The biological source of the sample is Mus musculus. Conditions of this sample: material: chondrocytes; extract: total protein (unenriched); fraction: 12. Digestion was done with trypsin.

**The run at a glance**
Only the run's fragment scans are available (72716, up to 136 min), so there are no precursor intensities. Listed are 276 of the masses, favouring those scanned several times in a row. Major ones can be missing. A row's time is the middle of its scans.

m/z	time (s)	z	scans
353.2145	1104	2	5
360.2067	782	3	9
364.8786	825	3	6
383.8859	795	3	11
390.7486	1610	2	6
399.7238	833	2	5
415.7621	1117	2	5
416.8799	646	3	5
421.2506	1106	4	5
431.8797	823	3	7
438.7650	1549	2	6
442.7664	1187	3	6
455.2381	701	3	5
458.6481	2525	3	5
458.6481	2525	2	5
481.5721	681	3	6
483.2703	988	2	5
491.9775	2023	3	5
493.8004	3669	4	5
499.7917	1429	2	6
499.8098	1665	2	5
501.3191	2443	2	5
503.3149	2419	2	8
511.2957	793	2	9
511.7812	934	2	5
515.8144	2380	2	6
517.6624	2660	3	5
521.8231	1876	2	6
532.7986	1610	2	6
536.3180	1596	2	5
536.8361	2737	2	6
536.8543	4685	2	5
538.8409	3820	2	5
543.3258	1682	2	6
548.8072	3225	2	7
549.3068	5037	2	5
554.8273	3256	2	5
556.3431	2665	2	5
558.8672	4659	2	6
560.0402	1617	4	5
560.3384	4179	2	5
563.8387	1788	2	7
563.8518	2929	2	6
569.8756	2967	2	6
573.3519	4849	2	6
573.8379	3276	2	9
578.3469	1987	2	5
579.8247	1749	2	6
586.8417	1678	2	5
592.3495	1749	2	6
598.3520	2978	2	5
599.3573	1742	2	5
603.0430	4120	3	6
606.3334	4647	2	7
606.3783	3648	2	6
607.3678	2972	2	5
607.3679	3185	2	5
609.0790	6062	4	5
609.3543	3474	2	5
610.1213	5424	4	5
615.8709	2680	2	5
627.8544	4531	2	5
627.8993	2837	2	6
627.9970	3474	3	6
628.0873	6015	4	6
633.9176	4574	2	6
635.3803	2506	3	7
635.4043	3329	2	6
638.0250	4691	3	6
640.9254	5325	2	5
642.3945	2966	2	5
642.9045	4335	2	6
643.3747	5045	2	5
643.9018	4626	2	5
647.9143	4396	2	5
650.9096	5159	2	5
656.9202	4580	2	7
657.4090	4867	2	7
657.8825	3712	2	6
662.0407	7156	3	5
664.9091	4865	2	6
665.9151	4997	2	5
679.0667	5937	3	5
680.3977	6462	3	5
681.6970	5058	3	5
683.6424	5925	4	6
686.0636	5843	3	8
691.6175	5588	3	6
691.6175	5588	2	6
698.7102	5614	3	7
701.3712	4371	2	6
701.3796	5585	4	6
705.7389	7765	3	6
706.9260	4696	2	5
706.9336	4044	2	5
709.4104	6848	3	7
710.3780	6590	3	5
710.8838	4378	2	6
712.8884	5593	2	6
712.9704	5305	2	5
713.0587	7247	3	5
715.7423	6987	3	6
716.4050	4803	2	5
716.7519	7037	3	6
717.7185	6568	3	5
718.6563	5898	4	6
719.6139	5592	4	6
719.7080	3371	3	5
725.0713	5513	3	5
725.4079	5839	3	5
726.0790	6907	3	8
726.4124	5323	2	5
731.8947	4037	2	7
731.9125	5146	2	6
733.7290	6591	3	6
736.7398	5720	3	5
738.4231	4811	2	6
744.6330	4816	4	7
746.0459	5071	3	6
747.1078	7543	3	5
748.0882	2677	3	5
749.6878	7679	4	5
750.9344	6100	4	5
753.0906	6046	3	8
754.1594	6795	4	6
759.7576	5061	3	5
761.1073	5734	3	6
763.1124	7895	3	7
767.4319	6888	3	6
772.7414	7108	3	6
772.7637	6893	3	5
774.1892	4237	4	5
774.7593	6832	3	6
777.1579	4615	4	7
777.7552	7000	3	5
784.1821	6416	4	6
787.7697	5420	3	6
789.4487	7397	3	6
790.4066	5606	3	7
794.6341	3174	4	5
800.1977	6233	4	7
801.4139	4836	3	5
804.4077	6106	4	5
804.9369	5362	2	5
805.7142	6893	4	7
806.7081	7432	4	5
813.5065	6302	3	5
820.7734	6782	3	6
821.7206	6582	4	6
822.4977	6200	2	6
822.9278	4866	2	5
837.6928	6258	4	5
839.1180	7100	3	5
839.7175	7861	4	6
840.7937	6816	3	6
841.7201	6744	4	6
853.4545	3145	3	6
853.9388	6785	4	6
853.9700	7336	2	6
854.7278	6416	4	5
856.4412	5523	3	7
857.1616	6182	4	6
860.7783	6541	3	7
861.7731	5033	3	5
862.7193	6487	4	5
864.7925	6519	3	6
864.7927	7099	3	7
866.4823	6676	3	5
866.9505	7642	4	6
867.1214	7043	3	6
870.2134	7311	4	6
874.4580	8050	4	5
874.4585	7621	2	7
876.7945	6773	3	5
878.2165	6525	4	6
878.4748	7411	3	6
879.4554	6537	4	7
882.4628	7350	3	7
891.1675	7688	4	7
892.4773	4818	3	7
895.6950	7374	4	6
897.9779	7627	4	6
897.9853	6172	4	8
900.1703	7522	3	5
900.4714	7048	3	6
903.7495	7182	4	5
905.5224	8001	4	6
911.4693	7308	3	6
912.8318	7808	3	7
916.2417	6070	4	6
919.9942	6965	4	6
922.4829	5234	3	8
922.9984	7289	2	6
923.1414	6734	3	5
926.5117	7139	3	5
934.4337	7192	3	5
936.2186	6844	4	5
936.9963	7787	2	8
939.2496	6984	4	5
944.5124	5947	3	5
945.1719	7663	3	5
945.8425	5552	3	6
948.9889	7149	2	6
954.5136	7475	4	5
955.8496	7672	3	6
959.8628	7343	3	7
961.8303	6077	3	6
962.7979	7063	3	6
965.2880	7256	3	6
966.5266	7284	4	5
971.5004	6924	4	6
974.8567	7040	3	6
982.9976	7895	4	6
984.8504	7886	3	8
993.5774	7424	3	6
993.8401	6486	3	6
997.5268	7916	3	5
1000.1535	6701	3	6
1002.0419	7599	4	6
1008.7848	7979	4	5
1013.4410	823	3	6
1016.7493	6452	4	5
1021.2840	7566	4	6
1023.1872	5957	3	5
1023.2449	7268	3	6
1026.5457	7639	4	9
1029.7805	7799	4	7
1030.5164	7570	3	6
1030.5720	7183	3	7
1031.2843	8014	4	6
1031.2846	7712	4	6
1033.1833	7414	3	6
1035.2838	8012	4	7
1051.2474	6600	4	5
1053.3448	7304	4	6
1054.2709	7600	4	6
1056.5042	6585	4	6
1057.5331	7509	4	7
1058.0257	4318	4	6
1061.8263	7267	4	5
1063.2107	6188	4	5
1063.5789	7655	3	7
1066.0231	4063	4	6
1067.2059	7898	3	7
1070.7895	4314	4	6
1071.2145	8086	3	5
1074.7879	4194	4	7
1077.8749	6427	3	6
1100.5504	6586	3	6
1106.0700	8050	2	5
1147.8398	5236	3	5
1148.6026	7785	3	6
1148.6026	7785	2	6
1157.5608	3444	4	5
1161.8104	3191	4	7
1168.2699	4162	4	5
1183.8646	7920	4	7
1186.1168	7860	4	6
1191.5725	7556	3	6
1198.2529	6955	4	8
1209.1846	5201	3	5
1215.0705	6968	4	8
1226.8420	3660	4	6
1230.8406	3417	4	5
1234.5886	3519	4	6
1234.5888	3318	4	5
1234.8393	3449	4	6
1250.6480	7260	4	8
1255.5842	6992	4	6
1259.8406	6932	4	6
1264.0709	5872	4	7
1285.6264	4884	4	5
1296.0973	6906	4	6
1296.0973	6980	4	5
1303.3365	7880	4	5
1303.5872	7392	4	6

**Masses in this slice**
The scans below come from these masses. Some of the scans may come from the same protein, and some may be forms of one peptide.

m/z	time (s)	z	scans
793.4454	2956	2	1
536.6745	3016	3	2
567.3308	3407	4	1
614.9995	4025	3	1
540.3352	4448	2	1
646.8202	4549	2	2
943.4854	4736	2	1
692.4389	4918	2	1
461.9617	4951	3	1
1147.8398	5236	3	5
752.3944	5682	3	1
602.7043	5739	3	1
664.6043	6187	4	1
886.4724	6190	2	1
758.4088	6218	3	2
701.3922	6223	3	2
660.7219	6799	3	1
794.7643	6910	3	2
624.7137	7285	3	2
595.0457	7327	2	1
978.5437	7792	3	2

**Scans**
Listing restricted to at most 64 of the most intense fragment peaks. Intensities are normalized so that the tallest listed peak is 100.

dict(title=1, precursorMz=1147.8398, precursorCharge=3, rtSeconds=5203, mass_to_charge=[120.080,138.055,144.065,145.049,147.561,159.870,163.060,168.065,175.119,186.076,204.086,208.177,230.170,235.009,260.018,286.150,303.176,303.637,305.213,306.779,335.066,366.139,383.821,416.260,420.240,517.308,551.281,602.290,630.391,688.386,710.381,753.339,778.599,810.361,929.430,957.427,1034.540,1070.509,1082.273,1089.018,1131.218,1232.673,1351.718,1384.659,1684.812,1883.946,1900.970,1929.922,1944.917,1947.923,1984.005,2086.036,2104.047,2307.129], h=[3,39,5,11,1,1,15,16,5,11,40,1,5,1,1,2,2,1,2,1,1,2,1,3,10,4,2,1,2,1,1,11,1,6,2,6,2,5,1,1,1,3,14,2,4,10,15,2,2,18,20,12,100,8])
Assignment: [TMTpro]-DMSDGFISN[Glycan:HexNAc2Hex7]LTIQR
Confidence in the match: fairly high, 90%
From: Prolyl 4-hydroxylase subunit alpha-1 (P4ha1, Q60715)
Peak labels: [(175.119, "y1"), (303.176, "y2"), (416.260, "y3"), (517.308, "y4"), (630.391, "y5"), (420.240, "b1"), (551.281, "b2"), (753.339, "b4"), (810.361, "b5"), (957.427, "b6"), (1070.509, "b7"), (1384.659, "b10"), (286.150, "y2-NH3"), (929.430, "a6"), (138.055, "HexNAc fragment oxonium"), (144.065, "HexNAc fragment oxonium"), (168.065, "HexNAc-2H2O oxonium"), (186.076, "HexNAc-H2O oxonium"), (204.086, "HexNAc oxonium"), (366.139, "HexHexNAc oxonium"), (1900.970, "Y0"), (2104.047, "Y1"), (2307.129, "Y2"), (120.080, "F immonium"), (305.213, "intact tag")]

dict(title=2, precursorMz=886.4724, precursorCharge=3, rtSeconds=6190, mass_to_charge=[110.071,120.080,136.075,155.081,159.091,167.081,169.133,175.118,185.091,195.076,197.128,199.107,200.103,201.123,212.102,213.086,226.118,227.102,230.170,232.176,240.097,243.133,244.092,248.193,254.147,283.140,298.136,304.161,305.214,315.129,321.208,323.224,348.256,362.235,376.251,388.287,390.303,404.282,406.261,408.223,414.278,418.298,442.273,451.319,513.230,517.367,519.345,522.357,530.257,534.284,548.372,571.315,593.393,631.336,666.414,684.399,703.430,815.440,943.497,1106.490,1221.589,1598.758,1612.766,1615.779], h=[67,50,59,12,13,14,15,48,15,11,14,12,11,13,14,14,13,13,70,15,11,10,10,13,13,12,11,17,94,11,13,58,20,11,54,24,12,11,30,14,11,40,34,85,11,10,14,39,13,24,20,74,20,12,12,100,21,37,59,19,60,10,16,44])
Assignment: [TMTpro]-HELMQYDLETAAQDLAAK[TMTpro] selected as M+2
Confidence in the match: high, 99%
From: Sorting nexin-4 (Snx4, Q91YJ2)
Peak labels: [(451.319, "y1"), (522.357, "y2"), (593.393, "y3"), (442.273, "b1"), (571.315, "b2"), (684.399, "b3"), (815.440, "b4"), (408.223, "b4++"), (943.497, "b5"), (1221.589, "b7"), (414.278, "a1"), (315.129, "int AQD"), (110.071, "H immonium"), (136.075, "Y immonium"), (305.214, "intact tag")]

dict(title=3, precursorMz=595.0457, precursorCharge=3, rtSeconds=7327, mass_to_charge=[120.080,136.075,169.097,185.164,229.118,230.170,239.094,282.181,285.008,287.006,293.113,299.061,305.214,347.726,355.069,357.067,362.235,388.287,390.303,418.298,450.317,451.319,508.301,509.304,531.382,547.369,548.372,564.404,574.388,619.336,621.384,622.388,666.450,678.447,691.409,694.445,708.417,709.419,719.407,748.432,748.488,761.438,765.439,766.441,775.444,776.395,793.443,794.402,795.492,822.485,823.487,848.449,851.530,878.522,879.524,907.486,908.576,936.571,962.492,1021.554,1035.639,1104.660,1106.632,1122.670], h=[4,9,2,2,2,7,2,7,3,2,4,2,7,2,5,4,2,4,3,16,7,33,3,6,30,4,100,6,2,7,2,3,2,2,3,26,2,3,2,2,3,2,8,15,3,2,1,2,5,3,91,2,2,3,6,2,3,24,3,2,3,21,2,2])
Assignment: [TMTpro]-LLYELVSIPK[TMTpro]
Confidence in the match: high, 99%
From: Proteasome activator complex subunit 4 (Psme4, Q5SSW2)
Peak labels: [(451.319, "y1"), (548.372, "y2"), (748.488, "y4"), (418.298, "b1"), (531.382, "b2"), (694.445, "b3"), (823.487, "b4"), (936.571, "b5"), (1035.639, "b6"), (1122.670, "b7"), (1104.660, "b7-H2O"), (390.303, "a1"), (666.450, "a3"), (795.492, "a4"), (908.576, "a5"), (293.113, "int YE"), (136.075, "Y immonium"), (305.214, "intact tag")]
Probable co-eluting peptide: [TMTpro]-GFLSGLLDNIK[TMTpro], charge 3, m/z 595.70; its peaks: b2 509.304, y2 564.404, b3 622.388, y3 678.447, b4 709.419, b5 766.441, b6 879.524

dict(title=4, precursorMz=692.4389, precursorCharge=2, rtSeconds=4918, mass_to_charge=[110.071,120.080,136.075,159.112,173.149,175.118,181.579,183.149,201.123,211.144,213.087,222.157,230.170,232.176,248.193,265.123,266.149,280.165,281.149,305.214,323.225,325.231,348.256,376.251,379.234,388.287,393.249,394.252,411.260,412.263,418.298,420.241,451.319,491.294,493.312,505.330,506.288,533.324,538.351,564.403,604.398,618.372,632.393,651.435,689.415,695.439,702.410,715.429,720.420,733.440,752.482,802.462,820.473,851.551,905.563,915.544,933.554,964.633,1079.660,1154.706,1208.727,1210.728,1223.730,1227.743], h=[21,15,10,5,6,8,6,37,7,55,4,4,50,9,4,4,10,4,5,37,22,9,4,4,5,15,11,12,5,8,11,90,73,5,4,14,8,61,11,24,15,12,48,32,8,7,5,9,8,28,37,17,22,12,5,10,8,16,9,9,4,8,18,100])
Assignment: [TMTpro]-DLVTSLK[TMTpro]
Confidence in the match: high, 99%
From: Prolyl 4-hydroxylase subunit alpha-1 (P4ha1, Q60715)
Peak labels: [(451.319, "y1"), (564.403, "y2"), (651.435, "y3"), (752.482, "y4"), (851.551, "y5"), (964.633, "y6"), (420.241, "b1"), (533.324, "b2"), (632.393, "b3"), (733.440, "b4"), (820.473, "b5"), (933.554, "b6"), (715.429, "b4-H2O"), (802.462, "b5-H2O"), (915.544, "b6-H2O"), (505.330, "a2"), (604.398, "a3"), (905.563, "a6"), (201.123, "int VT"), (305.214, "intact tag")]

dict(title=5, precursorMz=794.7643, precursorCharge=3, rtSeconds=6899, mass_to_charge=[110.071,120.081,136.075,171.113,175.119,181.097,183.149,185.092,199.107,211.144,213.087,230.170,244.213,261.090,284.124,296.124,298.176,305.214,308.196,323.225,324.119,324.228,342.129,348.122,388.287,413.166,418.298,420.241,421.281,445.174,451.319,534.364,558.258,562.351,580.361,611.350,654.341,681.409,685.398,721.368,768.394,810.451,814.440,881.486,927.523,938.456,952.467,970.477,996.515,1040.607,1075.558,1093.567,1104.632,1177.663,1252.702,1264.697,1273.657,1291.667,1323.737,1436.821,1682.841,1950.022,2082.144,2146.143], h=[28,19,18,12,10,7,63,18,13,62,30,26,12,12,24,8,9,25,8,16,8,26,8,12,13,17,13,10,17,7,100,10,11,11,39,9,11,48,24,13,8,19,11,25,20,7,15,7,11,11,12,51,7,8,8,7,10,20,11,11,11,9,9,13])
Assignment: MESPIPILPLPTPDAETEK[TMTpro]
Confidence in the match: high, 99%
From: Septin-5 (Septin5, Q9Z2Q6)
Peak labels: [(451.319, "y1"), (580.361, "y2"), (681.409, "y3"), (810.451, "y4"), (996.515, "y6"), (1093.567, "y7"), (1291.667, "y9"), (261.090, "b2"), (348.122, "b3"), (445.174, "b4"), (558.258, "b5"), (768.394, "b7"), (881.486, "b8"), (562.351, "y2-H2O"), (1075.558, "y7-H2O"), (1273.657, "y9-H2O"), (284.124, "int PDA"), (298.176, "int SPI"), (308.196, "int PIP"), (324.228, "int IPI"), (413.166, "int PDAE"), (421.281, "int PIPI"), (534.364, "int PIPIL"), (305.214, "intact tag")]

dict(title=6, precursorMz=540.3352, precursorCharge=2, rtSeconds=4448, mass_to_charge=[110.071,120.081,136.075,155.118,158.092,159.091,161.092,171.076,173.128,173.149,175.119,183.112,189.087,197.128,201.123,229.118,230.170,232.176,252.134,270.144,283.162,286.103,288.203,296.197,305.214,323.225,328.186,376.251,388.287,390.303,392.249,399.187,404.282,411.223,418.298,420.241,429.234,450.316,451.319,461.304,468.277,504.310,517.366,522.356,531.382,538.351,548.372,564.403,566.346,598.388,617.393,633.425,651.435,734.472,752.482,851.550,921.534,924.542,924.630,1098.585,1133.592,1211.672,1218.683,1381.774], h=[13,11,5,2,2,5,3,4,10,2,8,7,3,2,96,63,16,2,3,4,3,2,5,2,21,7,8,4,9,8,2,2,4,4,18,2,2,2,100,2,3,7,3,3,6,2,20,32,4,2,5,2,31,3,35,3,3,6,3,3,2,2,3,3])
Relative to scan 4, this peptide measures about 304.21 Da lighter. Shared peaks include that scan's y1, y2, y3, y4 and y5. Moved by the same mass: scan 4's b2 to 229.118, b3 to 328.186, b4 to 429.234.
Assignment: DLVTSLK[TMTpro]
Confidence in the match: high, 98%
From: Prolyl 4-hydroxylase subunit alpha-1 (P4ha1, Q60715)
Peak labels: [(451.319, "y1"), (564.403, "y2"), (651.435, "y3"), (752.482, "y4"), (851.550, "y5"), (229.118, "b2"), (328.186, "b3"), (429.234, "b4"), (633.425, "y3-H2O"), (734.472, "y4-H2O"), (411.223, "b4-H2O"), (201.123, "a2"), (161.092, "int TS-CO"), (171.076, "int TS-H2O"), (189.087, "int TS"), (305.214, "intact tag")]

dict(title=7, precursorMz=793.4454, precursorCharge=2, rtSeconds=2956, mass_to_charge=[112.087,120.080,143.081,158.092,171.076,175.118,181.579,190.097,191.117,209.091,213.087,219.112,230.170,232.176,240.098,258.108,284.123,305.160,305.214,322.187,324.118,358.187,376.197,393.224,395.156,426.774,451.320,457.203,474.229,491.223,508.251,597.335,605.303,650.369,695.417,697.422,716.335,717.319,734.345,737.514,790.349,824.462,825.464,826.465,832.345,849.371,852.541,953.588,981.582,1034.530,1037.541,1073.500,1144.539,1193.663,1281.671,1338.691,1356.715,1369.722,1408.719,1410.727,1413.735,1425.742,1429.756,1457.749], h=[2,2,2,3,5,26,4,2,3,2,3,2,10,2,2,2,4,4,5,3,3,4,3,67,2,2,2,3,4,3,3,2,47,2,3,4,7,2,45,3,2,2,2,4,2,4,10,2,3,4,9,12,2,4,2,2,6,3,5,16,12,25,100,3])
Assignment: [TMTpro]-K[TMTpro]DEPDAFR
Confidence in the match: high, 99%
From: Prolyl 4-hydroxylase subunit alpha-1 (P4ha1, Q60715)
Peak labels: [(175.118, "y1"), (322.187, "y2"), (393.224, "y3"), (508.251, "y4"), (605.303, "y5"), (734.345, "y6"), (849.371, "y7"), (737.514, "b1"), (852.541, "b2"), (981.582, "b3"), (1193.663, "b5"), (597.335, "b5++"), (158.092, "y1-NH3"), (305.160, "y2-NH3"), (376.197, "y3-NH3"), (491.223, "y4-NH3"), (716.335, "y6-H2O"), (717.319, "y6-NH3"), (832.345, "y7-NH3"), (953.588, "a3"), (191.117, "int AF-CO"), (213.087, "int PD"), (219.112, "int AF"), (284.123, "int PDA"), (112.087, "R-NH3 immonium"), (120.080, "F immonium"), (305.214, "intact tag")]

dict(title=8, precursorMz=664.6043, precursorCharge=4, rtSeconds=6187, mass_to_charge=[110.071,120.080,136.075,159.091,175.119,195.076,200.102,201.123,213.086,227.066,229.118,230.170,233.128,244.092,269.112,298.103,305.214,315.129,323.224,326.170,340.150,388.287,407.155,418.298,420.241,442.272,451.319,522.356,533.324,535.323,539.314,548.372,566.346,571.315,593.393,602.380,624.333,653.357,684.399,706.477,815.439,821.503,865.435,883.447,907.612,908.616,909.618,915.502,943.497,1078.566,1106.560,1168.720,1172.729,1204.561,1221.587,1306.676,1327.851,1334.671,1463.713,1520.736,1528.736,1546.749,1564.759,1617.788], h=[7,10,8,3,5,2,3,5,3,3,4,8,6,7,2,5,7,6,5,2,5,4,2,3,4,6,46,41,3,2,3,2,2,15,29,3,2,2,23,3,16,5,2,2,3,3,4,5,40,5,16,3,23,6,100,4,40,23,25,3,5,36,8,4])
Assignment: [TMTpro]-HELMQYDLETAAQDLAAK[TMTpro]
Confidence in the match: high, 99%
From: Sorting nexin-4 (Snx4, Q91YJ2)
Peak labels: [(451.319, "y1"), (522.356, "y2"), (593.393, "y3"), (706.477, "y4"), (821.503, "y5"), (442.272, "b1"), (571.315, "b2"), (684.399, "b3"), (815.439, "b4"), (943.497, "b5"), (1106.560, "b6"), (1221.587, "b7"), (1334.671, "b8"), (1463.713, "b9"), (1564.759, "b10"), (1204.561, "b7-NH3"), (1546.749, "b10-H2O"), (1617.788, "b11-H2O"), (915.502, "a5"), (1078.566, "a6"), (1306.676, "a8"), (200.102, "int AQ"), (201.123, "int DL-CO"), (229.118, "int DL"), (244.092, "int QD"), (315.129, "int AQD"), (407.155, "int QYD"), (110.071, "H immonium"), (136.075, "Y immonium"), (305.214, "intact tag")]

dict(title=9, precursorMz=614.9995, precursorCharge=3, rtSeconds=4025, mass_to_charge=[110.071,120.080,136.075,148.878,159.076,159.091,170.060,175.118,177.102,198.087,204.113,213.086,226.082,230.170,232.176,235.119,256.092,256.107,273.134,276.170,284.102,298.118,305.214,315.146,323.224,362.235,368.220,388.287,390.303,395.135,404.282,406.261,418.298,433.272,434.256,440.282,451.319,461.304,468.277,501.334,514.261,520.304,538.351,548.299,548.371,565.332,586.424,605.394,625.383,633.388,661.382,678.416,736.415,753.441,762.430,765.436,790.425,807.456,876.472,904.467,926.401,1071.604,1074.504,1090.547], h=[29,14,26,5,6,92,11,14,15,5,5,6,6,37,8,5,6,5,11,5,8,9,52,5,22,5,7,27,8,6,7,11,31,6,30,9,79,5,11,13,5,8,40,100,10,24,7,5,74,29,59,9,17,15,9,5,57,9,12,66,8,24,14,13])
Assignment: [TMTpro]-ENIENWQSSK[TMTpro]
Confidence in the match: high, 99%
From: Pre-mRNA cleavage complex 2 protein Pcf11 (Pcf11, G3X9Z4)
Peak labels: [(451.319, "y1"), (538.351, "y2"), (625.383, "y3"), (753.441, "y4"), (434.256, "b1"), (548.299, "b2"), (661.382, "b3"), (790.425, "b4"), (904.467, "b5"), (1090.547, "b6"), (736.415, "y4-NH3"), (368.220, "y4-H2O++"), (406.261, "a1"), (520.304, "a2"), (633.388, "a3"), (762.430, "a4"), (876.472, "a5"), (315.146, "int WQ"), (159.091, "W immonium"), (305.214, "intact tag")]

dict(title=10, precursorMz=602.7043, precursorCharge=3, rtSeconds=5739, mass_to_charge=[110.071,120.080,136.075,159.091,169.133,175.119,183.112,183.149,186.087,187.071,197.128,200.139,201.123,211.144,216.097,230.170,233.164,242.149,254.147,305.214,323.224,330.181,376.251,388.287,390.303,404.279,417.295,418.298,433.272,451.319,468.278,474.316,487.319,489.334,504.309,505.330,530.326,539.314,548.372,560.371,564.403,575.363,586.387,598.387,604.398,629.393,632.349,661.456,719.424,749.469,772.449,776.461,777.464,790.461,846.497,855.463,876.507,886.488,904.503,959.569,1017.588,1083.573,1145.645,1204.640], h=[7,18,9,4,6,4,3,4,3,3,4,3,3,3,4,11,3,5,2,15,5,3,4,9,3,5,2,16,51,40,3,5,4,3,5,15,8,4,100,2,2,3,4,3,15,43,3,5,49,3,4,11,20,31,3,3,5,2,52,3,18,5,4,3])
Assignment: [TMTpro]-LSVDANLQIPK[TMTpro]
Confidence in the match: high, 99%
From: Pre-mRNA cleavage complex 2 protein Pcf11 (Pcf11, G3X9Z4)
Peak labels: [(451.319, "y1"), (548.372, "y2"), (661.456, "y3"), (418.298, "b1"), (505.330, "b2"), (604.398, "b3"), (719.424, "b4"), (790.461, "b5"), (904.503, "b6"), (1017.588, "b7"), (1145.645, "b8"), (487.319, "b2-H2O"), (586.387, "b3-H2O"), (772.449, "b5-H2O"), (886.488, "b6-H2O"), (390.303, "a1"), (876.507, "a6"), (183.149, "int IP-CO"), (186.087, "int AN"), (187.071, "int DA"), (211.144, "int IP"), (242.149, "int LQ"), (305.214, "intact tag")]

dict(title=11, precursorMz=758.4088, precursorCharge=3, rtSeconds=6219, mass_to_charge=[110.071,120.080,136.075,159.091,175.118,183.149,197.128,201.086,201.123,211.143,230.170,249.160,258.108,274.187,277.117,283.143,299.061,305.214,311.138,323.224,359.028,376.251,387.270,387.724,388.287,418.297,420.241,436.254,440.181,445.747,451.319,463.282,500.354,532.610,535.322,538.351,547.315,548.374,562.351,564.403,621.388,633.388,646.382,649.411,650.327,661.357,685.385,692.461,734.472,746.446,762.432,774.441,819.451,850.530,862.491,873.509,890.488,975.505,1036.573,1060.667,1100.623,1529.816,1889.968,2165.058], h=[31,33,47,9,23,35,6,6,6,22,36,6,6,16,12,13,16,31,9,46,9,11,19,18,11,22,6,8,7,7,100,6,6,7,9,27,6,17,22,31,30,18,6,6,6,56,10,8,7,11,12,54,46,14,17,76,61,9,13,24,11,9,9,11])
Assignment: [TMTpro]-ANGNLVYFEYIM[Oxidation]SK[TMTpro]
Confidence in the match: high, 99%
From: Prolyl 4-hydroxylase subunit alpha-1 (P4ha1, Q60715)
Peak labels: [(451.319, "y1"), (538.351, "y2"), (685.385, "y3"), (376.251, "b1"), (547.315, "b3"), (661.357, "b4"), (774.441, "b5"), (873.509, "b6"), (1036.573, "b7"), (621.388, "y3-CH4SO"), (734.472, "y4-CH4SO"), (746.446, "a5"), (440.181, "int YFE"), (120.080, "F immonium"), (136.075, "Y immonium"), (305.214, "intact tag")]

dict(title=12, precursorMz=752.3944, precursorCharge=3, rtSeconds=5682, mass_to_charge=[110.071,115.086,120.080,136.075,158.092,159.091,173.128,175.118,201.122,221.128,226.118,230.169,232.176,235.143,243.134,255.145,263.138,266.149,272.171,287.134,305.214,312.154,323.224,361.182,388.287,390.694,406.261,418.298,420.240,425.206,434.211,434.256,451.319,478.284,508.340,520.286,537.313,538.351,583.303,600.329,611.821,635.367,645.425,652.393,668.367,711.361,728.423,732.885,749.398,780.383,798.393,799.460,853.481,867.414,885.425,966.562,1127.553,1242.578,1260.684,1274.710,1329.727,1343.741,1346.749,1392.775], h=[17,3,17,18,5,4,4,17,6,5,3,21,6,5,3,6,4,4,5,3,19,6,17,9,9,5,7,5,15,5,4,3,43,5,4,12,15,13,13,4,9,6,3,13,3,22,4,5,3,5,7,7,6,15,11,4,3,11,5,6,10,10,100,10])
Assignment: [TMTpro]-DYQSSLEDLTFNSK[TMTpro]
Confidence in the match: high, 99%
From: Pre-mRNA cleavage complex 2 protein Pcf11 (Pcf11, G3X9Z4)
Peak labels: [(451.319, "y1"), (538.351, "y2"), (652.393, "y3"), (799.460, "y4"), (420.240, "b1"), (583.303, "b2"), (711.361, "b3"), (798.393, "b4"), (885.425, "b5"), (1127.553, "b7"), (1242.578, "b8"), (635.367, "y3-NH3"), (780.383, "b4-H2O"), (867.414, "b5-H2O"), (120.080, "F immonium"), (136.075, "Y immonium"), (305.214, "intact tag")]

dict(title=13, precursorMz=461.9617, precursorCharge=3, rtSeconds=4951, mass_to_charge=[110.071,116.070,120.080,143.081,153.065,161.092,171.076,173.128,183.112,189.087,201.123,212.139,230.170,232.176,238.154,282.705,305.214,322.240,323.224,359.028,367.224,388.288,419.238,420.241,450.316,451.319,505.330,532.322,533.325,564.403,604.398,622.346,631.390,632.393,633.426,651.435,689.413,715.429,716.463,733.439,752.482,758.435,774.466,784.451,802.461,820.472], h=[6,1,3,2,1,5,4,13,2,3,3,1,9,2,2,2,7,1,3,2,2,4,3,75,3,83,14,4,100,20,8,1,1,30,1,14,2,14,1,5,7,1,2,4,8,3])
Same neutral mass as scan 4, in a different charge state. Recurring here: that scan's b2, b3, b4, b5, y1, y2, y3 and y4.
Assignment: [TMTpro]-DLVTSLK[TMTpro]
Confidence in the match: high, 99%
From: Prolyl 4-hydroxylase subunit alpha-1 (P4ha1, Q60715)
Peak labels: [(451.319, "y1"), (564.403, "y2"), (282.705, "y2++"), (651.435, "y3"), (752.482, "y4"), (420.241, "b1"), (533.325, "b2"), (632.393, "b3"), (733.439, "b4"), (820.472, "b5"), (633.426, "y3-H2O"), (715.429, "b4-H2O"), (802.461, "b5-H2O"), (505.330, "a2"), (604.398, "a3"), (161.092, "int TS-CO"), (171.076, "int TS-H2O"), (173.128, "int VT-CO"), (183.112, "int VT-H2O"), (189.087, "int TS"), (201.123, "int VT"), (305.214, "intact tag")]

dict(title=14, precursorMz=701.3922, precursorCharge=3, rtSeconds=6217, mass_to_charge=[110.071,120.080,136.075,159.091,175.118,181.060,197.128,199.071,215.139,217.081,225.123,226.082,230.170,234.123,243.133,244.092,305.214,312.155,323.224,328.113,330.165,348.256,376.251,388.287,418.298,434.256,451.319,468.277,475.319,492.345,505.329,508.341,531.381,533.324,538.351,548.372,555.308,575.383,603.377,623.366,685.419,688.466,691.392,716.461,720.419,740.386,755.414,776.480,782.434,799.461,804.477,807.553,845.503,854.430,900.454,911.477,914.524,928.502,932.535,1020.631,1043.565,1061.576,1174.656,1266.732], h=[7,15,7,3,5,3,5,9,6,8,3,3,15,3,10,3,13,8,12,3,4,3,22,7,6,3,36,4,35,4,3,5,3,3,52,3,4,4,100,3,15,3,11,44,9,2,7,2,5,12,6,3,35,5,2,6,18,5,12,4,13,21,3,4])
Assignment: [TMTpro]-AVQLESELENFSK[TMTpro]
Confidence in the match: high, 99%
From: Mitofusin-1 (Mfn1, Q811U4)
Peak labels: [(451.319, "y1"), (538.351, "y2"), (685.419, "y3"), (799.461, "y4"), (928.502, "y5"), (376.251, "b1"), (475.319, "b2"), (603.377, "b3"), (716.461, "b4"), (845.503, "b5"), (932.535, "b6"), (1061.576, "b7"), (1174.656, "b8"), (782.434, "y4-NH3"), (911.477, "y5-NH3"), (914.524, "b6-H2O"), (1043.565, "b7-H2O"), (348.256, "a1"), (575.383, "a3"), (688.466, "a4"), (199.071, "int ES-H2O"), (215.139, "int LE-CO"), (217.081, "int ES"), (225.123, "int LE-H2O"), (226.082, "int EN-H2O"), (243.133, "int LE"), (244.092, "int EN"), (312.155, "int LES-H2O"), (330.165, "int LES"), (120.080, "F immonium"), (305.214, "intact tag")]

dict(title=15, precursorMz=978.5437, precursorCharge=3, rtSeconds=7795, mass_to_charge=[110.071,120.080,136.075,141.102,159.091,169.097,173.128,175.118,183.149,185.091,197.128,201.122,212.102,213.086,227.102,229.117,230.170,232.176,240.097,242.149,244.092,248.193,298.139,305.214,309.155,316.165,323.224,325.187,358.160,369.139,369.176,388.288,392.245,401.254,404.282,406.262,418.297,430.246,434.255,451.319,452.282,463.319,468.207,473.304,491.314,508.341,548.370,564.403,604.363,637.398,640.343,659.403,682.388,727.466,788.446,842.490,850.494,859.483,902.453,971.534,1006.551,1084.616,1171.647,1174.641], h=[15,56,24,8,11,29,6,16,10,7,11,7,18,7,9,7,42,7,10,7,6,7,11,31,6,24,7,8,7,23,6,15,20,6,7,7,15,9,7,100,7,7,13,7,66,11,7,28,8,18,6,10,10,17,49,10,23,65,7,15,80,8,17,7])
Assignment: [TMTpro]-SVPAEAFPAFLQTVSLEDYLK[TMTpro]
Confidence in the match: high, 99%
From: NADH dehydrogenase (ubiquinone) complex I, assembly factor 6 (Ndufaf6, A2AIL4)
Peak labels: [(451.319, "y1"), (564.403, "y2"), (727.466, "y3"), (842.490, "y4"), (971.534, "y5"), (1084.616, "y6"), (1171.647, "y7"), (392.245, "b1"), (491.314, "b2"), (659.403, "b4"), (788.446, "b5"), (859.483, "b6"), (1006.551, "b7"), (1174.641, "b9"), (473.304, "b2-H2O"), (463.319, "a2"), (141.102, "int PA-CO"), (169.097, "int PA"), (173.128, "int TV-CO"), (197.128, "int VP"), (201.122, "int TV"), (242.149, "int LQ"), (298.139, "int PAE"), (316.165, "int AFP"), (358.160, "int LED"), (369.176, "int PAEA"), (120.080, "F immonium"), (136.075, "Y immonium"), (305.214, "intact tag")]

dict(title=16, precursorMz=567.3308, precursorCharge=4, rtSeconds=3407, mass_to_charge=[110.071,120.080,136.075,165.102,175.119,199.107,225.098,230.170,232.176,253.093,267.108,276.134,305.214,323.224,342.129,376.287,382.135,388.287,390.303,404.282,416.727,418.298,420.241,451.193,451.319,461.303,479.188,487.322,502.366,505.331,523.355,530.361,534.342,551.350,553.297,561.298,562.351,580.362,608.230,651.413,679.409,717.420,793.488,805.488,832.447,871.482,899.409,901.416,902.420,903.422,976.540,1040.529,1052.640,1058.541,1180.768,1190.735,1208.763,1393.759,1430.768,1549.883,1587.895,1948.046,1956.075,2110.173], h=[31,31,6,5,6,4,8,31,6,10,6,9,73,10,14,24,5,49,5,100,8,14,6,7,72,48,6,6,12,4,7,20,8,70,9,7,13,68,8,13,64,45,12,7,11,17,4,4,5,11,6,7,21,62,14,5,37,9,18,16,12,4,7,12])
Assignment: [TMTpro]-VFQPK[TMTpro]PEDHEK[TMTpro]
Confidence in the match: high, 99%
From: Large ribosomal subunit protein uL30m (Mrpl30, Q9D7N6)
Peak labels: [(451.319, "y1"), (580.362, "y2"), (717.420, "y3"), (832.447, "y4"), (416.727, "y4++"), (1058.541, "y6"), (1587.895, "y8"), (404.282, "b1"), (551.350, "b2"), (679.409, "b3"), (1208.763, "b5"), (1549.883, "b8"), (562.351, "y2-H2O"), (1040.529, "y6-H2O"), (376.287, "a1"), (523.355, "a2"), (651.413, "a3"), (1180.768, "a5"), (225.098, "int DH-CO"), (253.093, "int DH"), (267.108, "int HE"), (276.134, "int FQ"), (342.129, "int PED"), (382.135, "int EDH"), (479.188, "int PEDH"), (502.366, "int PK[TMTpro]-CO"), (530.361, "int PK[TMTpro]"), (608.230, "int PEDHE"), (805.488, "int FQPK[TMTpro]"), (871.482, "int PK[TMTpro]PED"), (110.071, "H immonium"), (120.080, "F immonium"), (305.214, "intact tag")]

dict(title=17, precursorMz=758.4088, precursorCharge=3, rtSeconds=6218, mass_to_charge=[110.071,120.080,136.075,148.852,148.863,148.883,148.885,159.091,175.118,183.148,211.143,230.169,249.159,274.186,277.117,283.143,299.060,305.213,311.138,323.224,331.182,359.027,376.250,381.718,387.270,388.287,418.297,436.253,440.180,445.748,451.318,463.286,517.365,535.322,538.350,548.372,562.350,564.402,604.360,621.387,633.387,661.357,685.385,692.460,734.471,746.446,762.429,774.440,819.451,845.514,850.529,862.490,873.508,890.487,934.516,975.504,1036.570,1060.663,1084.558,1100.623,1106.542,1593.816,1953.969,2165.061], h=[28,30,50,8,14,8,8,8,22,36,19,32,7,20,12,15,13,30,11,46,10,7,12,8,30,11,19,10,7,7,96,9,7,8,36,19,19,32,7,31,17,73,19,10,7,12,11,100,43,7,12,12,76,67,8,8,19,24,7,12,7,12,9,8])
Same precursor as scan 11 and at about the same time. The peaks in common include scan 11's b1, b4, b5, b6, b7, y1, y2 and y3.
Assignment: [TMTpro]-ANGNLVYFEYIM[Oxidation]SK[TMTpro]
Confidence in the match: high, 99%
From: Prolyl 4-hydroxylase subunit alpha-1 (P4ha1, Q60715)
Peak labels: [(451.318, "y1"), (538.350, "y2"), (685.385, "y3"), (376.250, "b1"), (661.357, "b4"), (774.440, "b5"), (873.508, "b6"), (1036.570, "b7"), (621.387, "y3-CH4SO"), (734.471, "y4-CH4SO"), (746.446, "a5"), (845.514, "a6"), (440.180, "int YFE"), (120.080, "F immonium"), (136.075, "Y immonium"), (305.213, "intact tag")]

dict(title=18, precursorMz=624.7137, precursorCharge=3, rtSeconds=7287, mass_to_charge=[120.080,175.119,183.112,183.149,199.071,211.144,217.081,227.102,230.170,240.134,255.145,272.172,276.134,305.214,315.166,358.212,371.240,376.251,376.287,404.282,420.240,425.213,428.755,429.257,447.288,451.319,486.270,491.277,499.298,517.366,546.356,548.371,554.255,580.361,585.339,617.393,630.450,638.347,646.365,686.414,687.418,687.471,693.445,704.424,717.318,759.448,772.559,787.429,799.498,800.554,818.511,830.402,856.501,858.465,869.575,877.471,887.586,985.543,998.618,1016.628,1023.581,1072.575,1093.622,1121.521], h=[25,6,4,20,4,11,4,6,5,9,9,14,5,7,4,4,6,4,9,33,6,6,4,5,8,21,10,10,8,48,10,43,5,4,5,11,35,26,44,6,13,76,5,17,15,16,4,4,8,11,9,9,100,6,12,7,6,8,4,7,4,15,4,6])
Assignment: [TMTpro]-VLLGLSEPIFQVPR
Confidence in the match: high, 99%
From: Mitofusin-1 (Mfn1, Q811U4)
Peak labels: [(175.119, "y1"), (272.172, "y2"), (371.240, "y3"), (499.298, "y4"), (646.365, "y5"), (759.448, "y6"), (856.501, "y7"), (428.755, "y7++"), (985.543, "y8"), (1072.575, "y9"), (404.282, "b1"), (517.366, "b2"), (630.450, "b3"), (687.471, "b4"), (800.554, "b5"), (887.586, "b6"), (1016.628, "b7"), (255.145, "y2-NH3"), (420.240, "y7-NH3++"), (869.575, "b6-H2O"), (998.618, "b7-H2O"), (376.287, "a1"), (772.559, "a5"), (183.149, "int PI-CO"), (199.071, "int SE-H2O"), (211.144, "int PI"), (217.081, "int SE"), (227.102, "int EP"), (276.134, "int FQ"), (358.212, "int PIF"), (486.270, "int PIFQ"), (585.339, "int PIFQV"), (120.080, "F immonium"), (305.214, "intact tag"), (429.257, "y7++ 13C")]

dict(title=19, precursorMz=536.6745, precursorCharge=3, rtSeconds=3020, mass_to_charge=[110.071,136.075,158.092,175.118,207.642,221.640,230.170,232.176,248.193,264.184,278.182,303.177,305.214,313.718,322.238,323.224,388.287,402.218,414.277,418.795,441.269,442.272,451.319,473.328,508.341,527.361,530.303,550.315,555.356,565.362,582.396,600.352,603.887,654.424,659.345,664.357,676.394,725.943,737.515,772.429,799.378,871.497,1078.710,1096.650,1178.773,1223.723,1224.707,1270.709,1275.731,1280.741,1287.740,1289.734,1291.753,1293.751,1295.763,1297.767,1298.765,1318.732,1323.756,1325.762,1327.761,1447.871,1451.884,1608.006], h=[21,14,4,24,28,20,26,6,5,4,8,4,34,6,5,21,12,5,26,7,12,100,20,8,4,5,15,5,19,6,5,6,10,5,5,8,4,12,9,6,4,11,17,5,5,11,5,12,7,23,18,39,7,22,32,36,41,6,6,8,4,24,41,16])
Assignment: [TMTpro]-K[TMTpro]VLQEVQR
Confidence in the match: medium, 80%
Alternative assignments: [TMTpro]-K[TMTpro]VLEQVQR (very low, 10%)
From: Thiol S-methyltransferase TMT1B (Tmt1b, Q9DD20), if the peptide is right
Peak labels (top candidate): [(175.118, "y1"), (303.177, "y2"), (659.345, "y5"), (772.429, "y6"), (871.497, "y7"), (737.515, "b1"), (418.795, "b2++"), (603.887, "b5++"), (158.092, "y1-NH3"), (1608.006, "precursor"), (305.214, "intact tag")]

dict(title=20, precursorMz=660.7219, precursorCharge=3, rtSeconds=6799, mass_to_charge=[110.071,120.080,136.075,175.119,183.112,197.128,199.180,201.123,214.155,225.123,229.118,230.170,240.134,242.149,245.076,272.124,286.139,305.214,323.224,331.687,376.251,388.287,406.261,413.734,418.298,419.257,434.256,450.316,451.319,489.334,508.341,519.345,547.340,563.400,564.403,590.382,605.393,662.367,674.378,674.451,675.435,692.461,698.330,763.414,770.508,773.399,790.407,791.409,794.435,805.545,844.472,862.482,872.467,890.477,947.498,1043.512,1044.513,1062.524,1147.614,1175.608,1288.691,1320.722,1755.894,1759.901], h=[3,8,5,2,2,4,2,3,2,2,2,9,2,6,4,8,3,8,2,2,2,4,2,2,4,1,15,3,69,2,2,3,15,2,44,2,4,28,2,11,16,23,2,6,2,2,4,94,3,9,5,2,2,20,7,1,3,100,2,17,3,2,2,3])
Assignment: [TMTpro]-EIDEVGDLLQLK[TMTpro]
Confidence in the match: high, 99%
From: Serine palmitoyltransferase 2 (Sptlc2, P97363)
Peak labels: [(451.319, "y1"), (564.403, "y2"), (692.461, "y3"), (805.545, "y4"), (434.256, "b1"), (547.340, "b2"), (662.367, "b3"), (791.409, "b4"), (890.477, "b5"), (947.498, "b6"), (1062.524, "b7"), (1175.608, "b8"), (1288.691, "b9"), (674.451, "y3-H2O"), (675.435, "y3-NH3"), (773.399, "b4-H2O"), (872.467, "b5-H2O"), (1044.513, "b7-H2O"), (406.261, "a1"), (519.345, "a2"), (763.414, "a4"), (862.482, "a5"), (1147.614, "a8"), (201.123, "int ID-CO"), (214.155, "int LQ-CO"), (229.118, "int ID"), (242.149, "int LQ"), (245.076, "int DE"), (272.124, "int VGD"), (286.139, "int EVG"), (305.214, "intact tag")]

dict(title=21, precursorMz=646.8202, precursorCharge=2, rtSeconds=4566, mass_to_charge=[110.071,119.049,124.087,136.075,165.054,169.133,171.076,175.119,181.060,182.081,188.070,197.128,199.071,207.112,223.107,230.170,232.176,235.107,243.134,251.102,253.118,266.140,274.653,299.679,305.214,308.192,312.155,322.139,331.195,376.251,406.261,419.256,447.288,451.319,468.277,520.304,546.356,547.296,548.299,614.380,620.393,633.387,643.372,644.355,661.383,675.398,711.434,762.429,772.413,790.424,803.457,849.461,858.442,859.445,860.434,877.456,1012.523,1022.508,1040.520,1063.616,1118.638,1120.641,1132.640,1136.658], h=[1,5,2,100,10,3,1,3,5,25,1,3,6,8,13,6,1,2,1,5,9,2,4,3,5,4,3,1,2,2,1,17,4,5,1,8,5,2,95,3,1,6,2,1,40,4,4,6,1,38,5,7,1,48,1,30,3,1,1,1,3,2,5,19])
Assignment: no peptide assigned

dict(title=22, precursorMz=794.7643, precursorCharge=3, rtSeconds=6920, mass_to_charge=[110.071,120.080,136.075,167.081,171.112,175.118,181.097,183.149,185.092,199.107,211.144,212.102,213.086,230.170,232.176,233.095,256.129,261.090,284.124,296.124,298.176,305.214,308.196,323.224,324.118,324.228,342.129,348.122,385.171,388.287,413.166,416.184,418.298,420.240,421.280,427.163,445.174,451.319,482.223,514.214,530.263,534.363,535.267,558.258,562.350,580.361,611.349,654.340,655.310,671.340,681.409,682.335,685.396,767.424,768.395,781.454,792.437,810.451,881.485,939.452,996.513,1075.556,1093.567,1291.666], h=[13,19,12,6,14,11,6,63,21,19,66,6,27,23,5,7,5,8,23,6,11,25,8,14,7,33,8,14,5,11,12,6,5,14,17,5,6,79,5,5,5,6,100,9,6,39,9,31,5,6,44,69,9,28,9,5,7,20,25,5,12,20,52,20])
The same precursor as scan 5 and at about the same time. Recurring here: that scan's b8, y1, y2, y3, y4, y6, y7 and y9.
Assignment: MESPIPILPLPTPDAETEK[TMTpro]
Confidence in the match: high, 99%
From: Septin-5 (Septin5, Q9Z2Q6)
Peak labels: [(451.319, "y1"), (580.361, "y2"), (681.409, "y3"), (810.451, "y4"), (996.513, "y6"), (1093.567, "y7"), (1291.666, "y9"), (261.090, "b2"), (348.122, "b3"), (445.174, "b4"), (558.258, "b5"), (655.310, "b6"), (768.395, "b7"), (881.485, "b8"), (562.350, "y2-H2O"), (792.437, "y4-H2O"), (1075.556, "y7-H2O"), (427.163, "b4-H2O"), (233.095, "a2"), (530.263, "a5"), (284.124, "int PDA"), (298.176, "int SPI"), (308.196, "int PIP"), (324.228, "int IPI"), (385.171, "int TPDA"), (413.166, "int PDAE"), (421.280, "int PIPI"), (482.223, "int PTPDA"), (514.214, "int PDAET"), (534.363, "int PIPIL"), (305.214, "intact tag")]

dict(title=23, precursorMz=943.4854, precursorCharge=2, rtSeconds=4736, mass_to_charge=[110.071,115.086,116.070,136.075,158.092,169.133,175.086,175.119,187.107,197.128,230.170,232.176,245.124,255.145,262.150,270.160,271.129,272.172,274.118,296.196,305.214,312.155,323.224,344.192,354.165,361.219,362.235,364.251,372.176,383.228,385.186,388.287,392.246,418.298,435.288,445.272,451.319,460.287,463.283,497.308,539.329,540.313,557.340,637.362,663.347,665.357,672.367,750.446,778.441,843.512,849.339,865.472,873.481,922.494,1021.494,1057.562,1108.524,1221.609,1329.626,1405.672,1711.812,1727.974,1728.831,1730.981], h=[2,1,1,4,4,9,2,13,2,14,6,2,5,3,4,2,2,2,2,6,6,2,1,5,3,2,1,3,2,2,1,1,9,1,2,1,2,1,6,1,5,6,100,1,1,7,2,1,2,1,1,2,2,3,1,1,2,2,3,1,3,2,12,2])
Assignment: [TMTpro]-SAW[Oxidation]LSGYEDPVVSR
Confidence in the match: fairly high, 90%
From: Prolyl 4-hydroxylase subunit alpha-1 (P4ha1, Q60715)
Peak labels: [(175.119, "y1"), (262.150, "y2"), (361.219, "y3"), (460.287, "y4"), (557.340, "y5"), (672.367, "y6"), (1021.494, "y9"), (1108.524, "y10"), (1221.609, "y11"), (392.246, "b1"), (463.283, "b2"), (665.357, "b3"), (778.441, "b4"), (865.472, "b5"), (922.494, "b6"), (1329.626, "b9"), (158.092, "y1-NH3"), (245.124, "y2-NH3"), (344.192, "y3-NH3"), (539.329, "y5-H2O"), (540.313, "y5-NH3"), (1405.672, "y12-H2O"), (445.272, "b2-H2O"), (364.251, "a1"), (435.288, "a2"), (637.362, "a3"), (750.446, "a4"), (169.133, "int PV-CO"), (187.107, "int VS"), (197.128, "int PV"), (274.118, "int AW[Oxidation]"), (296.196, "int PVV"), (312.155, "int DPV"), (383.228, "int PVVS"), (136.075, "Y immonium"), (305.214, "intact tag")]

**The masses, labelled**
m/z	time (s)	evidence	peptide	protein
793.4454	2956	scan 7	[TMTpro]-K[TMTpro]DEPDAFR	P4ha1
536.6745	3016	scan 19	[TMTpro]-K[TMTpro]VLQEVQR (uncertain)	Tmt1b, if the peptide is right
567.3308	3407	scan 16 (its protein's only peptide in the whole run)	[TMTpro]-VFQPK[TMTpro]PEDHEK[TMTpro]	Mrpl30 (rests on one peptide)
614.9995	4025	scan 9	[TMTpro]-ENIENWQSSK[TMTpro]	Pcf11
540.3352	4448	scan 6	DLVTSLK[TMTpro]	P4ha1
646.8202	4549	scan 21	unknown	-
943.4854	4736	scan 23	[TMTpro]-SAW[Oxidation]LSGYEDPVVSR	P4ha1
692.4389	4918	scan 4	[TMTpro]-DLVTSLK[TMTpro]	P4ha1
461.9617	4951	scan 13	[TMTpro]-DLVTSLK[TMTpro]	P4ha1
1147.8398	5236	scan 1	[TMTpro]-DMSDGFISN[Glycan:HexNAc2Hex7]LTIQR	P4ha1
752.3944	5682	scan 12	[TMTpro]-DYQSSLEDLTFNSK[TMTpro]	Pcf11
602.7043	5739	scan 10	[TMTpro]-LSVDANLQIPK[TMTpro]	Pcf11
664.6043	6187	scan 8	[TMTpro]-HELMQYDLETAAQDLAAK[TMTpro]	Snx4
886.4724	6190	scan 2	[TMTpro]-HELMQYDLETAAQDLAAK[TMTpro] selected as M+2	Snx4
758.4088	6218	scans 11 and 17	[TMTpro]-ANGNLVYFEYIM[Oxidation]SK[TMTpro]	P4ha1
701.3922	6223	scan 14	[TMTpro]-AVQLESELENFSK[TMTpro]	Mfn1
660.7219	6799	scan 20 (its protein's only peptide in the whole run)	[TMTpro]-EIDEVGDLLQLK[TMTpro]	Sptlc2 (rests on one peptide)
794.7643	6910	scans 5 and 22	MESPIPILPLPTPDAETEK[TMTpro]	Septin5
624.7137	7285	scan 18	[TMTpro]-VLLGLSEPIFQVPR	Mfn1
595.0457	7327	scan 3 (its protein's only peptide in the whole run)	[TMTpro]-LLYELVSIPK[TMTpro]	Psme4 (rests on one peptide)
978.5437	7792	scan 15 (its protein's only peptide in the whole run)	[TMTpro]-SVPAEAFPAFLQTVSLEDYLK[TMTpro]	Ndufaf6 (rests on one peptide)

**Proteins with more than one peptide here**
- Scans 1, 4, 6, 7, 11, 13, 17 and 23: 5 peptides of Prolyl 4-hydroxylase subunit alpha-1 (P4ha1, Q60715). These scans cover residues 37-43, 105-118, 241-254, 383-396 and 435-442 of its 534 residues.
- Scans 9, 10 and 12: 3 peptides of Pre-mRNA cleavage complex 2 protein Pcf11 (Pcf11, G3X9Z4). These scans cover residues 21-34, 584-593 and 644-654 of its 1553 residues.
- Scans 14 and 18: 2 peptides of Mitofusin-1 (Mfn1, Q811U4). These scans cover residues 544-557 and 719-731 of its 741 residues.